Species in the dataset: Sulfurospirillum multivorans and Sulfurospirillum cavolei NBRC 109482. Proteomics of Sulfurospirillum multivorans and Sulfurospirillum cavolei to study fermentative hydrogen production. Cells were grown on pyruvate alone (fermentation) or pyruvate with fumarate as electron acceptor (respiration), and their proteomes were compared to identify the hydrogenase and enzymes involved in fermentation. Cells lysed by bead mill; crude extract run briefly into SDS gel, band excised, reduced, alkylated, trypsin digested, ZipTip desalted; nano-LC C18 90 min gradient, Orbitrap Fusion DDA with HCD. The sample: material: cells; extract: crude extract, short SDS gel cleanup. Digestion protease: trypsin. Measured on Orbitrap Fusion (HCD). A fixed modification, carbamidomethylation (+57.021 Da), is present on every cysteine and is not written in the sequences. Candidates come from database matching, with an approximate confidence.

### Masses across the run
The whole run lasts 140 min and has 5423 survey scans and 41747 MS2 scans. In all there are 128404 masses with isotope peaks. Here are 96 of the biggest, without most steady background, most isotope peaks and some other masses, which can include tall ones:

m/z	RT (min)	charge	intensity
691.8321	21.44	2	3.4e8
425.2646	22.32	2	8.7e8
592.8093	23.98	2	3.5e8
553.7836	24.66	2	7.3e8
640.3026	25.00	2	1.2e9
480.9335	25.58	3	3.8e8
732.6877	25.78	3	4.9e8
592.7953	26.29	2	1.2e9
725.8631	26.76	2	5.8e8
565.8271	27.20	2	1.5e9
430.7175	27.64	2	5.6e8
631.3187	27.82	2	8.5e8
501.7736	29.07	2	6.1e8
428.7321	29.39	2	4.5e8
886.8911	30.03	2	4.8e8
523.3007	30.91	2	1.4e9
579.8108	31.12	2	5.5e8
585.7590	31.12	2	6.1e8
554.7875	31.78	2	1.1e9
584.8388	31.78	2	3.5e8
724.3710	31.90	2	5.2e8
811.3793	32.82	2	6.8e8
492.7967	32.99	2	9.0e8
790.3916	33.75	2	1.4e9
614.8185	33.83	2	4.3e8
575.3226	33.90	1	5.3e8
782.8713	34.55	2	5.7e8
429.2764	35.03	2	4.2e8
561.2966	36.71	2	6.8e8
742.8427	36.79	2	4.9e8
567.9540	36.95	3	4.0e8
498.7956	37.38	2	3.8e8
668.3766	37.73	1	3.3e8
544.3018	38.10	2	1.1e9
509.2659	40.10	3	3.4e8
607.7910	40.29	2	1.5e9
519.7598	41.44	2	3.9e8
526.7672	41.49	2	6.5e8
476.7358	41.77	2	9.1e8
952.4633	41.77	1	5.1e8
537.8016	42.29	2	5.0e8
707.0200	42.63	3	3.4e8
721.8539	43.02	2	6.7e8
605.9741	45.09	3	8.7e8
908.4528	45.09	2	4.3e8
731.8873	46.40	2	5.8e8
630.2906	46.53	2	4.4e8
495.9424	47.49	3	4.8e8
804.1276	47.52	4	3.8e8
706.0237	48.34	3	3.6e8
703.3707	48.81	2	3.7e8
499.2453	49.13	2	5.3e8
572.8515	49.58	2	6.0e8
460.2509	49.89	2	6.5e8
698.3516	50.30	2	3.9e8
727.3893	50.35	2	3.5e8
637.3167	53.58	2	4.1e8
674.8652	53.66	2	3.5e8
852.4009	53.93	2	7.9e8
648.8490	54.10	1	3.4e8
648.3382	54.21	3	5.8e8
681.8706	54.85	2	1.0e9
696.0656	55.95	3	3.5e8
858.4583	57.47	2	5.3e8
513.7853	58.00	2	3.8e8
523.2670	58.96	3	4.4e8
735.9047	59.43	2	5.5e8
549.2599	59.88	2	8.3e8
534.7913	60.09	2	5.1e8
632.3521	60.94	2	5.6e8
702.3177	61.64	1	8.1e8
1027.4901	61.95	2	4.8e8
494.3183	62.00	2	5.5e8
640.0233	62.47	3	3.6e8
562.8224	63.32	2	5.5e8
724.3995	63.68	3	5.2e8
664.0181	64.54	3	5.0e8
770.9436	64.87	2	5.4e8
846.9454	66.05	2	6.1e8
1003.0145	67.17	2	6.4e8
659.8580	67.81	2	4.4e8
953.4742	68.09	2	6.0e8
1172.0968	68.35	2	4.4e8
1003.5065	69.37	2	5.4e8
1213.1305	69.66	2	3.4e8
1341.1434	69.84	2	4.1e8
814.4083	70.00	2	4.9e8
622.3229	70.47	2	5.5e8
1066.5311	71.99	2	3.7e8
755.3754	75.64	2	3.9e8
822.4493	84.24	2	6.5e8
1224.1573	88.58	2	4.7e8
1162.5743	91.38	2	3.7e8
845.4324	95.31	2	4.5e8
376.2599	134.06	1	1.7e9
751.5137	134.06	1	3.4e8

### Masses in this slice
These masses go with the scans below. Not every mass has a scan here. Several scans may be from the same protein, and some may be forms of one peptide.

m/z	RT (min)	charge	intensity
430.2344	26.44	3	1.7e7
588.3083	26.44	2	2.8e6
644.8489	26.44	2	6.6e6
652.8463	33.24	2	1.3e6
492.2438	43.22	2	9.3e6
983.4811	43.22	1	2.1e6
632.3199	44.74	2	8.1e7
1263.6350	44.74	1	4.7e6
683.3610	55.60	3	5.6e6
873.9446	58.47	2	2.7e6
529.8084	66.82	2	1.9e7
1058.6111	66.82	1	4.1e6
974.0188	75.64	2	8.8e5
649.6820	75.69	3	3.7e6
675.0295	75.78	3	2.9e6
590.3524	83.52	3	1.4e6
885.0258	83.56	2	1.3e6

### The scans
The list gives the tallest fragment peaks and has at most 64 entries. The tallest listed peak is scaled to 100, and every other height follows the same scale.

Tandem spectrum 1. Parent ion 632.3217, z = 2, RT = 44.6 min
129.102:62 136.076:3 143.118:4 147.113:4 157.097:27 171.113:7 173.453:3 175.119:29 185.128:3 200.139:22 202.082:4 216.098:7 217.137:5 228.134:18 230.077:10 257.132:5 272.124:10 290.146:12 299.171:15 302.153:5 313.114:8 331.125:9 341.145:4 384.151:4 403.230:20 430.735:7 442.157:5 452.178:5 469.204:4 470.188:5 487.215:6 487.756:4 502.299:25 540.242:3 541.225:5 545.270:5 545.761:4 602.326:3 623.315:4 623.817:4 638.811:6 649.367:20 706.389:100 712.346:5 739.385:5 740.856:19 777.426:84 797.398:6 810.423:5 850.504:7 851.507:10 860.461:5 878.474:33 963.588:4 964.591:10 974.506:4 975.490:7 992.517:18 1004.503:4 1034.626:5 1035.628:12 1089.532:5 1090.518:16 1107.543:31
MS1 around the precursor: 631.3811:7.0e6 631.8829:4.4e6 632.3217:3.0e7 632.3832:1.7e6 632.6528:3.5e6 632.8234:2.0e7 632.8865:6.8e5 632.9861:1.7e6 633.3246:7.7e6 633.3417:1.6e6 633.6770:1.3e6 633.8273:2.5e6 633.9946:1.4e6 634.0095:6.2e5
Possible peptides: {"GVDNTAGFVIDR": "99%"}
Protein: Chemotaxis protein CheW (cheW1, A0AA86AJH4)
Marked peaks: 129.102 a2, 157.097 b2, 175.119 y1, 202.082 int(DN-CO), 216.098 int(NT), 230.077 int(DN), 272.124 b3, 290.146 y2, 313.114 int(DNT-H2O), 331.125 int(DNT), 403.230 y3, 430.735 y8-H2O^2, 469.204 b5-H2O, 470.188 b5-NH3, 487.215 b5, 487.756 y9-H2O^2, 502.299 y4, 540.242 b6-H2O, 541.225 b6-NH3, 545.270 y10-H2O^2, 545.761 y10-NH3^2, 623.315 p-H2O^2, 623.817 p-H2O^2 13C, 649.367 y5, 706.389 y6, 777.426 y7, 860.461 y8-H2O, 878.474 y8, 975.490 y9-NH3, 992.517 y9, 1090.518 y10-NH3, 1107.543 y10

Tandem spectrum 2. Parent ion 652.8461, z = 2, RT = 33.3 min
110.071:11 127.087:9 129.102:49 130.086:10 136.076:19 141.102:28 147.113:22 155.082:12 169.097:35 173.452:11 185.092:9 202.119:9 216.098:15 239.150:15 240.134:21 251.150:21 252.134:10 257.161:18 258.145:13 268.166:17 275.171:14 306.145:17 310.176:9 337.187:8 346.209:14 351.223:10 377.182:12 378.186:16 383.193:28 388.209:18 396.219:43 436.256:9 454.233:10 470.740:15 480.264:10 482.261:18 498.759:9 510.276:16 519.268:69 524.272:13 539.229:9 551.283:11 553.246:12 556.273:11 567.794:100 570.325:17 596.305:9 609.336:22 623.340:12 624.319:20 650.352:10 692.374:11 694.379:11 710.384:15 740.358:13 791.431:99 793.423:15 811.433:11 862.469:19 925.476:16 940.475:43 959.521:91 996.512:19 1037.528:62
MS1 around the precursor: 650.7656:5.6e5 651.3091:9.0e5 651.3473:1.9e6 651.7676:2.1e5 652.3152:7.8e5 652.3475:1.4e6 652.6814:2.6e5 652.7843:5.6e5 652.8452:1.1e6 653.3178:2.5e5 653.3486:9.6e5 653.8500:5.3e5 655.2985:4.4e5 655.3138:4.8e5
Possible peptides: {"IGPPPETIH[+15.9949]AEK": "65%", "IGPPP[+15.9949]ETIHAEK": "5%"}
The peaks do not settle the modification site.
Protein: Chemotaxis protein CheW (cheW1, A0AA86AJH4), if the peptide is right
Marked peaks (first sequence): 110.071 Imm-H, 129.102 y1-H2O, 130.086 y1-NH3, 147.113 y1, 252.134 int(GPP), 258.145 y2-H2O, 268.166 b3, 470.740 y8^2, 519.268 y9^2, 567.794 y10^2, 596.305 y11^2, 940.475 y8, 1037.528 y9

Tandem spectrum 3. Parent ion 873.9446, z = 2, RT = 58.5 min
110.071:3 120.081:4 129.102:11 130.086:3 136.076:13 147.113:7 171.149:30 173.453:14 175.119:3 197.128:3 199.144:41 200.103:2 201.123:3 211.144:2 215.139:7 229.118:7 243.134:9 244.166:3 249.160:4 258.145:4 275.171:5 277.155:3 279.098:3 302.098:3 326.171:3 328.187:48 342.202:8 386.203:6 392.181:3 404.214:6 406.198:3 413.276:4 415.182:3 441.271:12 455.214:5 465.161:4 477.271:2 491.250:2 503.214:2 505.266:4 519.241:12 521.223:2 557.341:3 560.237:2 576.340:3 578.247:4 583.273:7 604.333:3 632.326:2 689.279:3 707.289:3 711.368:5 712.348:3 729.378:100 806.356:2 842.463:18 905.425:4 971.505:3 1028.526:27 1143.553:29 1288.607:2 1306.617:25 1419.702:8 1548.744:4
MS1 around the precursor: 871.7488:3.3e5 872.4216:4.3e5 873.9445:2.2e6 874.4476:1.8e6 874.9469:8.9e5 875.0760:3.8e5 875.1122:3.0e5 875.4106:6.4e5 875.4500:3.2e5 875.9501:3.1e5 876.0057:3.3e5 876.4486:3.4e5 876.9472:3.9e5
Possible peptides: {"VVELYDGEIPLDEQK": "99%"}
Protein: Endonuclease III (nth, A0AA86AP26)
Marked peaks: 129.102 y1-H2O, 130.086 y1-NH3, 136.076 Imm-Y, 147.113 y1, 171.149 a2, 199.144 b2, 201.123 int(VE-CO), 211.144 int(IP), 215.139 int(EL-CO), 229.118 int(VE), 243.134 int(EL), 249.160 int(LY-CO), 258.145 y2-NH3, 275.171 y2, 277.155 int(LY), 279.098 int(YD), 302.098 int(DGE), 326.171 int(PLD), 328.187 b3, 342.202 int(VEL), 386.203 y3-H2O, 392.181 int(LYD), 404.214 y3, 406.198 int(ELY), 413.276 a4, 415.182 int(DGEI), 441.271 b4, 455.214 int(PLDE), 465.161 int(YDGE), 505.266 int(VELY), 519.241 y4, 521.223 int(ELYD), 576.340 a5, 583.273 int(PLDEQ), 604.333 b5, 632.326 y5, 711.368 y6-H2O, 712.348 y6-NH3, 729.378 y6, 842.463 y7, 905.425 b8, 971.505 y8, 1028.526 y9, 1143.553 y10, 1288.607 y11-H2O, 1306.617 y11, 1419.702 y12, 1548.744 y13

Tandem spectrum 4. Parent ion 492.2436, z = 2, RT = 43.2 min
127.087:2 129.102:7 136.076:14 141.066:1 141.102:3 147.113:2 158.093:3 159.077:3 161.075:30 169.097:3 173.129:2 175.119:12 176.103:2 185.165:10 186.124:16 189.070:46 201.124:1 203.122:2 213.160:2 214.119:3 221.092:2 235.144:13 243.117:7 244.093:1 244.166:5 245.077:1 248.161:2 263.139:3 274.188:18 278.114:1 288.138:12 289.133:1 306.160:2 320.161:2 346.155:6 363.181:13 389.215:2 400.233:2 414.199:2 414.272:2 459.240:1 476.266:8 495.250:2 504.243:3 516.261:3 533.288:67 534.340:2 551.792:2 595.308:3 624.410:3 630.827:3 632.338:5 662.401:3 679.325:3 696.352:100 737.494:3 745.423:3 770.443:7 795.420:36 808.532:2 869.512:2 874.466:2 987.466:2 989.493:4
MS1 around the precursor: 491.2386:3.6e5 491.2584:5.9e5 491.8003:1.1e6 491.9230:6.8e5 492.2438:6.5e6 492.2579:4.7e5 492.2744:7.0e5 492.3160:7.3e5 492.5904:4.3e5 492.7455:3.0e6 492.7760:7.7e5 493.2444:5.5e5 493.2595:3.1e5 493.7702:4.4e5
Possible peptides: {"GMVYGIGMR": "99%"}
Protein: Chemotaxis protein CheW (cheW1, A0AA86AJH4)
Marked peaks: 136.076 Imm-Y, 158.093 y1-NH3, 161.075 a2, 175.119 y1, 189.070 b2, 221.092 int(YG), 235.144 int(VY-CO), 263.139 int(VY), 288.138 b3, 289.133 y2-NH3, 306.160 y2, 320.161 int(VYG), 346.155 y3-NH3, 363.181 y3, 459.240 y4-NH3, 476.266 y4, 516.261 y5-NH3, 533.288 y5, 679.325 y6-NH3, 696.352 y6, 795.420 y7

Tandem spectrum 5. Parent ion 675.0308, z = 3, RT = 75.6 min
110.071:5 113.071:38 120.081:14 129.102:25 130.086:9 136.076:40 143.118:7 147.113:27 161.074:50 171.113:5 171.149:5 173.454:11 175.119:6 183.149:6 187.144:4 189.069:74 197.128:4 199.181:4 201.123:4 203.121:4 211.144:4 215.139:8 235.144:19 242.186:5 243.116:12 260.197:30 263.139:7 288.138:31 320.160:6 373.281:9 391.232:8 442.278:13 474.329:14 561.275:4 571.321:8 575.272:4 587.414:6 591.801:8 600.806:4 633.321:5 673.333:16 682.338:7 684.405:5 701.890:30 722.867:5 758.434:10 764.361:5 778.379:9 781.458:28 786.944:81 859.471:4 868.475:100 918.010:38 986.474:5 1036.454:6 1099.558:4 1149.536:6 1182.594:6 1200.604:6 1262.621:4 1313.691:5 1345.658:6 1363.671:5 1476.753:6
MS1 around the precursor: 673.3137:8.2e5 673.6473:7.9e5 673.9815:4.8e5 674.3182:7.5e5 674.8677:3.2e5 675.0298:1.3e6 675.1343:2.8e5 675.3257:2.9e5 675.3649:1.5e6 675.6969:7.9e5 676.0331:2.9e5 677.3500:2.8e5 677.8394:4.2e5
Possible peptides: {"GMVYGIGMRDENILTILK": "99%"}
Protein: Chemotaxis protein CheW (cheW1, A0AA86AJH4)
Marked peaks: 129.102 y1-H2O, 130.086 y1-NH3, 136.076 Imm-Y, 143.118 int(GI-CO), 147.113 y1, 161.074 a2, 171.113 int(GI), 187.144 y3^2, 189.069 b2, 197.128 int(LT-H2O), 215.139 int(LT), 235.144 int(VY-CO), 242.186 y2-H2O, 260.197 y2, 263.139 int(VY), 288.138 b3, 320.160 int(VYG), 373.281 y3, 474.329 y4, 587.414 y5, 701.890 y12^2, 758.434 y13^2, 786.944 y14^2, 859.471 y15-H2O^2, 868.475 y15^2, 918.010 y16^2

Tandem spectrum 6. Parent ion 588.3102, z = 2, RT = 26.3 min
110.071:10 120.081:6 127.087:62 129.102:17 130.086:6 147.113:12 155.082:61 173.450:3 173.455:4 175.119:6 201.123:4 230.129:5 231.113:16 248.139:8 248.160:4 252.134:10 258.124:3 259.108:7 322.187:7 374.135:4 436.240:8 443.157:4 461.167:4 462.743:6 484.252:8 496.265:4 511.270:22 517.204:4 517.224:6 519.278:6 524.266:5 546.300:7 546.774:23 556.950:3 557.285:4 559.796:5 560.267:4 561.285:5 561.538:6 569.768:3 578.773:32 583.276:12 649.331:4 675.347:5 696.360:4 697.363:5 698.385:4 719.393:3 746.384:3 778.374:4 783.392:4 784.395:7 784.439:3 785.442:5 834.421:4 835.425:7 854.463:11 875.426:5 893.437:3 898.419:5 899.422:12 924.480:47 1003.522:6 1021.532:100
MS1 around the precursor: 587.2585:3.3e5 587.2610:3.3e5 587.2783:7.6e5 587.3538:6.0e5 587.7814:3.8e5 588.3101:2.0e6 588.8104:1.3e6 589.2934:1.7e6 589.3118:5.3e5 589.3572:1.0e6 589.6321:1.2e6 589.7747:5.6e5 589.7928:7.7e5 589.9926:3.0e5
Possible peptides: {"GPPPETIHAEK": "90%"}
Protein: Chemotaxis protein CheW (cheW1, A0AA86AJH4)
Marked peaks: 110.071 Imm-H, 127.087 a2, 129.102 y1-H2O, 130.086 y1-NH3, 147.113 y1, 155.082 b2, 252.134 b3, 322.187 int(IHA), 462.743 y8^2, 484.252 y4, 511.270 y9^2, 559.796 y10^2, 649.331 int(PETIHA), 675.347 int(PPETIH), 698.385 y6, 924.480 y8, 1003.522 y9-H2O, 1021.532 y9

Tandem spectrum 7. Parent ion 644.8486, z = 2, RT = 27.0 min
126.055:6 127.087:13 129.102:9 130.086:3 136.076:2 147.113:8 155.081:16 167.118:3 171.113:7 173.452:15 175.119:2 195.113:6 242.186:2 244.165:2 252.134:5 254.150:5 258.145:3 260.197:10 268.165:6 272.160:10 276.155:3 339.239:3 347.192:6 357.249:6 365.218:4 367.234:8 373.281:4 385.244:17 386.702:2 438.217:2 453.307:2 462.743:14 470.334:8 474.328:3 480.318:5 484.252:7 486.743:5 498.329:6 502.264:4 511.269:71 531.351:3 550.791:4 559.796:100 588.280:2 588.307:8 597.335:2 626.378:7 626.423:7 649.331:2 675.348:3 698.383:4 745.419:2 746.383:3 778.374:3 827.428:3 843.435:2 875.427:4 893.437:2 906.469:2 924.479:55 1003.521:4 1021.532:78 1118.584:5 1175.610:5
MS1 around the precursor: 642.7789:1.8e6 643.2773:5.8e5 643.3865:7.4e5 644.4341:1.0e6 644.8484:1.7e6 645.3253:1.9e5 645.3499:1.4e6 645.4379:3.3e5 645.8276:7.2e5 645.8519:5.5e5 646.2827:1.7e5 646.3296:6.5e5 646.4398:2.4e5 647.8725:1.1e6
Relative to scan 6, this peptide measures about 113.08 Da heavier. The two peak together, so the shorter may have broken off the longer in the ion source. The peaks in common include scan 6's y1, y4, y6, y8, y8^2, y9, y9^2 and y10^2. Moved by the same mass: scan 6's b2 to 268.165 (b3 here), b3 to 365.218 (b4 here).
Possible peptides: {"IGPPPETIHAEK": "99%"}
Protein: Chemotaxis protein CheW (cheW1, A0AA86AJH4)
Marked peaks: 127.087 int(GP-CO), 129.102 y1-H2O, 130.086 y1-NH3, 147.113 y1, 155.081 int(GP), 167.118 int(PP-CO), 171.113 b2, 195.113 int(PP), 252.134 int(GPP), 258.145 y2-H2O, 268.165 b3, 276.155 y2, 347.192 y3, 365.218 b4, 462.743 y8^2, 484.252 y4, 502.264 y9-H2O^2, 511.269 y9^2, 550.791 y10-H2O^2, 559.796 y10^2, 588.307 y11^2, 597.335 y5, 649.331 int(PETIHA), 675.348 int(PPETIH), 698.383 y6, 827.428 y7, 906.469 y8-H2O, 924.479 y8, 1003.521 y9-H2O, 1021.532 y9, 1118.584 y10, 1175.610 y11

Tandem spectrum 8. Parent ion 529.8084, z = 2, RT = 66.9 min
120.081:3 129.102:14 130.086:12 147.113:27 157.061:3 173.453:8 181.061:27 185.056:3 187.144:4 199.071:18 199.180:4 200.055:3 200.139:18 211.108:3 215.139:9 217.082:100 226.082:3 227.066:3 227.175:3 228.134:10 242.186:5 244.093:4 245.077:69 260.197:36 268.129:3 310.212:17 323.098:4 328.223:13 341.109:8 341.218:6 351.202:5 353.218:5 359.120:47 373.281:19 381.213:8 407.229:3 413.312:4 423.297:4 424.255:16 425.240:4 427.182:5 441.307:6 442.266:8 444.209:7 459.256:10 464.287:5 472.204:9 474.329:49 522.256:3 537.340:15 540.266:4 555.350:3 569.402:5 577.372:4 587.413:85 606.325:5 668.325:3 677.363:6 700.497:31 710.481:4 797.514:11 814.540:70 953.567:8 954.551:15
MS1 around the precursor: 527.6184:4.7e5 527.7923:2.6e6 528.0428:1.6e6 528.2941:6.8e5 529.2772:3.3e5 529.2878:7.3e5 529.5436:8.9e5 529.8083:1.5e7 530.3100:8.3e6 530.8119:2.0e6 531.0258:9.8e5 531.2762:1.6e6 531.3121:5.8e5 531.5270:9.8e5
Against scan 5, this peptide measures about 964.47 Da lighter. Recurring here: scan 5's y1, y2, y3, y4 and y5.
Possible peptides: {"DENILTILK": "99%"}
Protein: Chemotaxis protein CheW (cheW1, A0AA86AJH4)
Marked peaks: 129.102 y1-H2O, 130.086 y1-NH3, 147.113 y1, 187.144 int(LT-CO), 199.180 int(IL-CO), 200.139 int(NI-CO), 215.139 int(LT), 217.082 a2, 226.082 int(EN-H2O), 227.066 b2-H2O, 227.175 int(IL), 228.134 int(NI), 242.186 y2-H2O, 244.093 int(EN), 245.077 b2, 260.197 y2, 310.212 int(ILT-H2O), 328.223 int(ILT), 341.109 b3-H2O, 341.218 int(NIL), 359.120 b3, 373.281 y3, 441.307 int(ILTI), 442.266 int(NILT), 444.209 a4, 472.204 b4, 474.329 y4, 569.402 y5-H2O, 587.413 y5, 668.325 b6-H2O, 700.497 y6, 797.514 y7-NH3, 814.540 y7

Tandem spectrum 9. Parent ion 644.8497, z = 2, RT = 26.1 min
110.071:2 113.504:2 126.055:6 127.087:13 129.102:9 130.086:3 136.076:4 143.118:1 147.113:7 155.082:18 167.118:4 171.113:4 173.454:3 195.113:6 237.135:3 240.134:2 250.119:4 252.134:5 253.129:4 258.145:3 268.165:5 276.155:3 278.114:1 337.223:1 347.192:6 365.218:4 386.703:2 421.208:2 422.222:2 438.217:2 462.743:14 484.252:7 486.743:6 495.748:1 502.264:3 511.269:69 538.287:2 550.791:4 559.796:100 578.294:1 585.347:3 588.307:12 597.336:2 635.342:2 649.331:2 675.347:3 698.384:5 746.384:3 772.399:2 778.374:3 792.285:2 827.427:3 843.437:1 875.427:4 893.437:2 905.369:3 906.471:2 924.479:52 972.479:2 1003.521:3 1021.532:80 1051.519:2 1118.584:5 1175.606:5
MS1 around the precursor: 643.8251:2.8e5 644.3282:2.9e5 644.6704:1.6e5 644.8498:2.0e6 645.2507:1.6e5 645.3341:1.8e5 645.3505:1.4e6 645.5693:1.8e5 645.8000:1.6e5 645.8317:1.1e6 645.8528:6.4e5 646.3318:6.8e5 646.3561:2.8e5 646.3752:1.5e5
The same precursor as scan 7. Shared peaks include scan 7's y8, y8^2, y9, y9^2, y10, y10^2, y11 and y11^2.
Possible peptides: {"IGPPPETIHAEK": "99%"}
Protein: Chemotaxis protein CheW (cheW1, A0AA86AJH4)
Marked peaks: 110.071 Imm-H, 127.087 int(GP-CO), 129.102 y1-H2O, 130.086 y1-NH3, 143.118 a2, 147.113 y1, 155.082 int(GP), 167.118 int(PP-CO), 171.113 b2, 195.113 int(PP), 252.134 int(GPP), 258.145 y2-H2O, 268.165 b3, 276.155 y2, 337.223 a4, 347.192 y3, 365.218 b4, 421.208 int(PPPE), 462.743 y8^2, 484.252 y4, 502.264 y9-H2O^2, 511.269 y9^2, 538.287 int(PPETI), 550.791 y10-H2O^2, 559.796 y10^2, 578.294 int(PETIH), 588.307 y11^2, 597.336 y5, 635.342 int(PPPETI), 649.331 int(PETIHA), 675.347 int(PPETIH), 698.384 y6, 827.427 y7, 906.471 y8-H2O, 924.479 y8, 1003.521 y9-H2O, 1021.532 y9, 1118.584 y10, 1175.606 y11

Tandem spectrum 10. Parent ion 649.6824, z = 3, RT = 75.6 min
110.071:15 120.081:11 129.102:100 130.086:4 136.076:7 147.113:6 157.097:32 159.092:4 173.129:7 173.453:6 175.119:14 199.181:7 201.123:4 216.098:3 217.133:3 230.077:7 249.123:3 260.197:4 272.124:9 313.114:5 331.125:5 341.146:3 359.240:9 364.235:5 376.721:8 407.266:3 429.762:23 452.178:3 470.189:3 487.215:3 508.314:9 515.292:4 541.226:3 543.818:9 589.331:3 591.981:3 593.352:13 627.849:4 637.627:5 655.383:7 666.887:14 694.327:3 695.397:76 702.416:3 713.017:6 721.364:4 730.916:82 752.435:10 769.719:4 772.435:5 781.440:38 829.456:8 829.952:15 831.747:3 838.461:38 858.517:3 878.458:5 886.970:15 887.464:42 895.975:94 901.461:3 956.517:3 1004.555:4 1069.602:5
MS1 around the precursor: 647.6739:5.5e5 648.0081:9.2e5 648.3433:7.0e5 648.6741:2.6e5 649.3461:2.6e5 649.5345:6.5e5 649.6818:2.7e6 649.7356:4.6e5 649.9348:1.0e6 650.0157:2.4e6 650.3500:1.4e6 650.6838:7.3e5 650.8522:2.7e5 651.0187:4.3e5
Relative to scan 1, this peptide measures about 683.40 Da heavier. Shared peaks include that scan's b2, b3, b5 and y1.
Possible peptides: {"GVDNTAGFVIDRLTEAIR": "99%"}
Protein: Chemotaxis protein CheW (cheW1, A0AA86AJH4)
Marked peaks: 120.081 Imm-F, 129.102 a2, 157.097 b2, 175.119 y1, 216.098 int(NT), 230.077 int(DN), 272.124 b3, 313.114 int(DNT-H2O), 331.125 int(DNT), 359.240 y3, 429.762 y7^2, 470.189 b5-NH3, 487.215 b5, 541.226 b6-NH3, 543.818 y9^2, 589.331 y5, 593.352 y10^2, 666.887 y11^2, 695.397 y12^2, 702.416 y6, 730.916 y13^2, 772.435 y14-H2O^2, 781.440 y14^2, 829.456 y15-H2O^2, 829.952 y15-NH3^2, 838.461 y15^2, 858.517 y7, 878.458 b17-NH3^2, 886.970 b17^2, 887.464 y16-NH3^2, 895.975 y16^2, 956.517 y8-NH3, 1069.602 y9-NH3

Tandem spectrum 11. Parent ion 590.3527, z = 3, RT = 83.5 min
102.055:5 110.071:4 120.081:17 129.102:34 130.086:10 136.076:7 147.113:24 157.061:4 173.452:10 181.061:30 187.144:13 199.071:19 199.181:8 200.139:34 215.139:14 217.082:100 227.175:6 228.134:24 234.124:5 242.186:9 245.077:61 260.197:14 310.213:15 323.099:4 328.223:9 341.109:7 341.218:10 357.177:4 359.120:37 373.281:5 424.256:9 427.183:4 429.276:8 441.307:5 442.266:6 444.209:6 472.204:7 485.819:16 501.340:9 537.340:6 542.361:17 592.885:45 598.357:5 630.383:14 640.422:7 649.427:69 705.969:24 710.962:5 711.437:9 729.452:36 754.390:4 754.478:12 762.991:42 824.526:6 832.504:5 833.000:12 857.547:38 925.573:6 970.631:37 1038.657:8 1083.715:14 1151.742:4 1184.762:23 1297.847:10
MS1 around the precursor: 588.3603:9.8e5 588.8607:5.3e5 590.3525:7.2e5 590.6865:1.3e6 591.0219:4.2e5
Compared with scan 8, this peptide measures about 710.43 Da heavier. Recurring here: that scan's b2, b3, b4, y1, y2 and y3. Moved by the same mass: scan 8's y4 to 1184.762 (y10 here), y5 to 1297.847 (y11 here).
Possible peptides: {"DENILTILKVEQLLK": "99%"}
Protein: Chemotaxis protein CheW (cheW1, A0AA86AJH4)
Marked peaks: 102.055 Imm-E, 129.102 y1-H2O, 130.086 y1-NH3, 147.113 y1, 187.144 y3^2, 199.181 int(IL-CO), 200.139 int(NI-CO), 215.139 int(LT), 217.082 a2, 227.175 int(IL), 228.134 int(NI), 242.186 y2-H2O, 245.077 b2, 260.197 y2, 310.213 int(ILT-H2O), 328.223 int(ILT), 341.109 b3-H2O, 341.218 int(NIL), 357.177 int(ENI), 359.120 b3, 373.281 y3, 429.276 y7^2, 441.307 int(ILTI), 442.266 int(NILT), 444.209 a4, 472.204 b4, 485.819 y8^2, 501.340 y4, 542.361 y9^2, 592.885 y10^2, 630.383 y5, 640.422 y11-H2O^2, 649.427 y11^2, 705.969 y12^2, 711.437 y6-H2O, 729.452 y6, 754.478 y13-NH3^2, 762.991 y13^2, 857.547 y7, 970.631 y8, 1083.715 y9, 1184.762 y10, 1297.847 y11

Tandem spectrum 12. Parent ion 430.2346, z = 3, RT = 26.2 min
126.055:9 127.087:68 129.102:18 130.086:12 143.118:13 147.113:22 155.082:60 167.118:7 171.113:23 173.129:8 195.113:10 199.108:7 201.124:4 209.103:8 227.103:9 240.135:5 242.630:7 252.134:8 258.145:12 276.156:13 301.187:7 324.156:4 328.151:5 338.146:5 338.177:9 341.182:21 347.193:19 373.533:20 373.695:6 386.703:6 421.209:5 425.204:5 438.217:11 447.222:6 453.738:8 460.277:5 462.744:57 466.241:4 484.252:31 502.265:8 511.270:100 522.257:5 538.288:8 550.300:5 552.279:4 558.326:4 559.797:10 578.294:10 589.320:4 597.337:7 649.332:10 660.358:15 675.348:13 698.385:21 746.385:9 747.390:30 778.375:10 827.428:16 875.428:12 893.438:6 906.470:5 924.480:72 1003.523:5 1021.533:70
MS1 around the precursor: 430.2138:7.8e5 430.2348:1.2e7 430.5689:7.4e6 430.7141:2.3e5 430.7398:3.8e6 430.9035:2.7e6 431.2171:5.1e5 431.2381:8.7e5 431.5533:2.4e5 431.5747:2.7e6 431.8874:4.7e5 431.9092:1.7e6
Same neutral mass as scan 7, in a different charge state. The peaks in common include that scan's y5, y6, y7, y8, y8^2, y9, y9^2 and y10^2.
Possible peptides: {"IGPPPETIHAEK": "99%"}
Protein: Chemotaxis protein CheW (cheW1, A0AA86AJH4)
Marked peaks: 127.087 int(GP-CO), 129.102 y1-H2O, 130.086 y1-NH3, 143.118 a2, 147.113 y1, 155.082 int(GP), 167.118 int(PP-CO), 171.113 b2, 195.113 int(PP), 199.108 int(PE-CO), 209.103 int(HA), 227.103 int(PE), 242.630 y4^2, 252.134 int(GPP), 258.145 y2-H2O, 276.156 y2, 324.156 int(PPE), 328.151 int(PET), 338.146 int(HAE), 341.182 y6-NH3^2, 347.193 y3, 373.533 y10^3, 421.209 int(PPPE), 425.204 int(PPET), 453.738 y8-H2O^2, 462.744 y8^2, 466.241 y4-H2O, 484.252 y4, 502.265 y9-H2O^2, 511.270 y9^2, 522.257 int(PPPET), 538.288 int(PPETI), 559.797 y10^2, 578.294 int(PETIH), 597.337 y5, 649.332 int(PETIHA), 675.348 int(PPETIH), 698.385 y6, 827.428 y7, 906.470 y8-H2O, 924.480 y8, 1003.523 y9-H2O, 1021.533 y9

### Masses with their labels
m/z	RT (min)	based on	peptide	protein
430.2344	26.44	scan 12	IGPPPETIHAEK	cheW1
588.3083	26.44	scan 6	GPPPETIHAEK	cheW1
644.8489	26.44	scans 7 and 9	IGPPPETIHAEK	cheW1
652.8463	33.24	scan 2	IGPPPETIH[+15.9949]AEK (uncertain)	cheW1, if the peptide is right
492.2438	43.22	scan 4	GMVYGIGMR	cheW1
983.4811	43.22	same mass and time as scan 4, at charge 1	GMVYGIGMR	cheW1
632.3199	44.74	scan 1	GVDNTAGFVIDR	cheW1
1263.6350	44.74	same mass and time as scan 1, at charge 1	GVDNTAGFVIDR	cheW1
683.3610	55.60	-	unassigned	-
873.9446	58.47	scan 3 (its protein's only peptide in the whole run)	VVELYDGEIPLDEQK	nth (rests on one peptide)
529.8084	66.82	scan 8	DENILTILK	cheW1
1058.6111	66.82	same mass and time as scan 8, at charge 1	DENILTILK	cheW1
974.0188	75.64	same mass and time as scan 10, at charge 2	GVDNTAGFVIDRLTEAIR	cheW1
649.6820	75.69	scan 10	GVDNTAGFVIDRLTEAIR	cheW1
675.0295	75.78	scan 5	GMVYGIGMRDENILTILK	cheW1
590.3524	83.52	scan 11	DENILTILKVEQLLK	cheW1
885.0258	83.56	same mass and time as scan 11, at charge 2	DENILTILKVEQLLK	cheW1

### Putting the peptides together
- Scans 1, 4, 5, 6, 7, 8, 9, 10, 11 and 12: 8 peptides of Chemotaxis protein CheW (cheW1, A0AA86AJH4). These scans cover residues 103-120 and 126-161 of its 164 residues. Scan 2 may belong here too.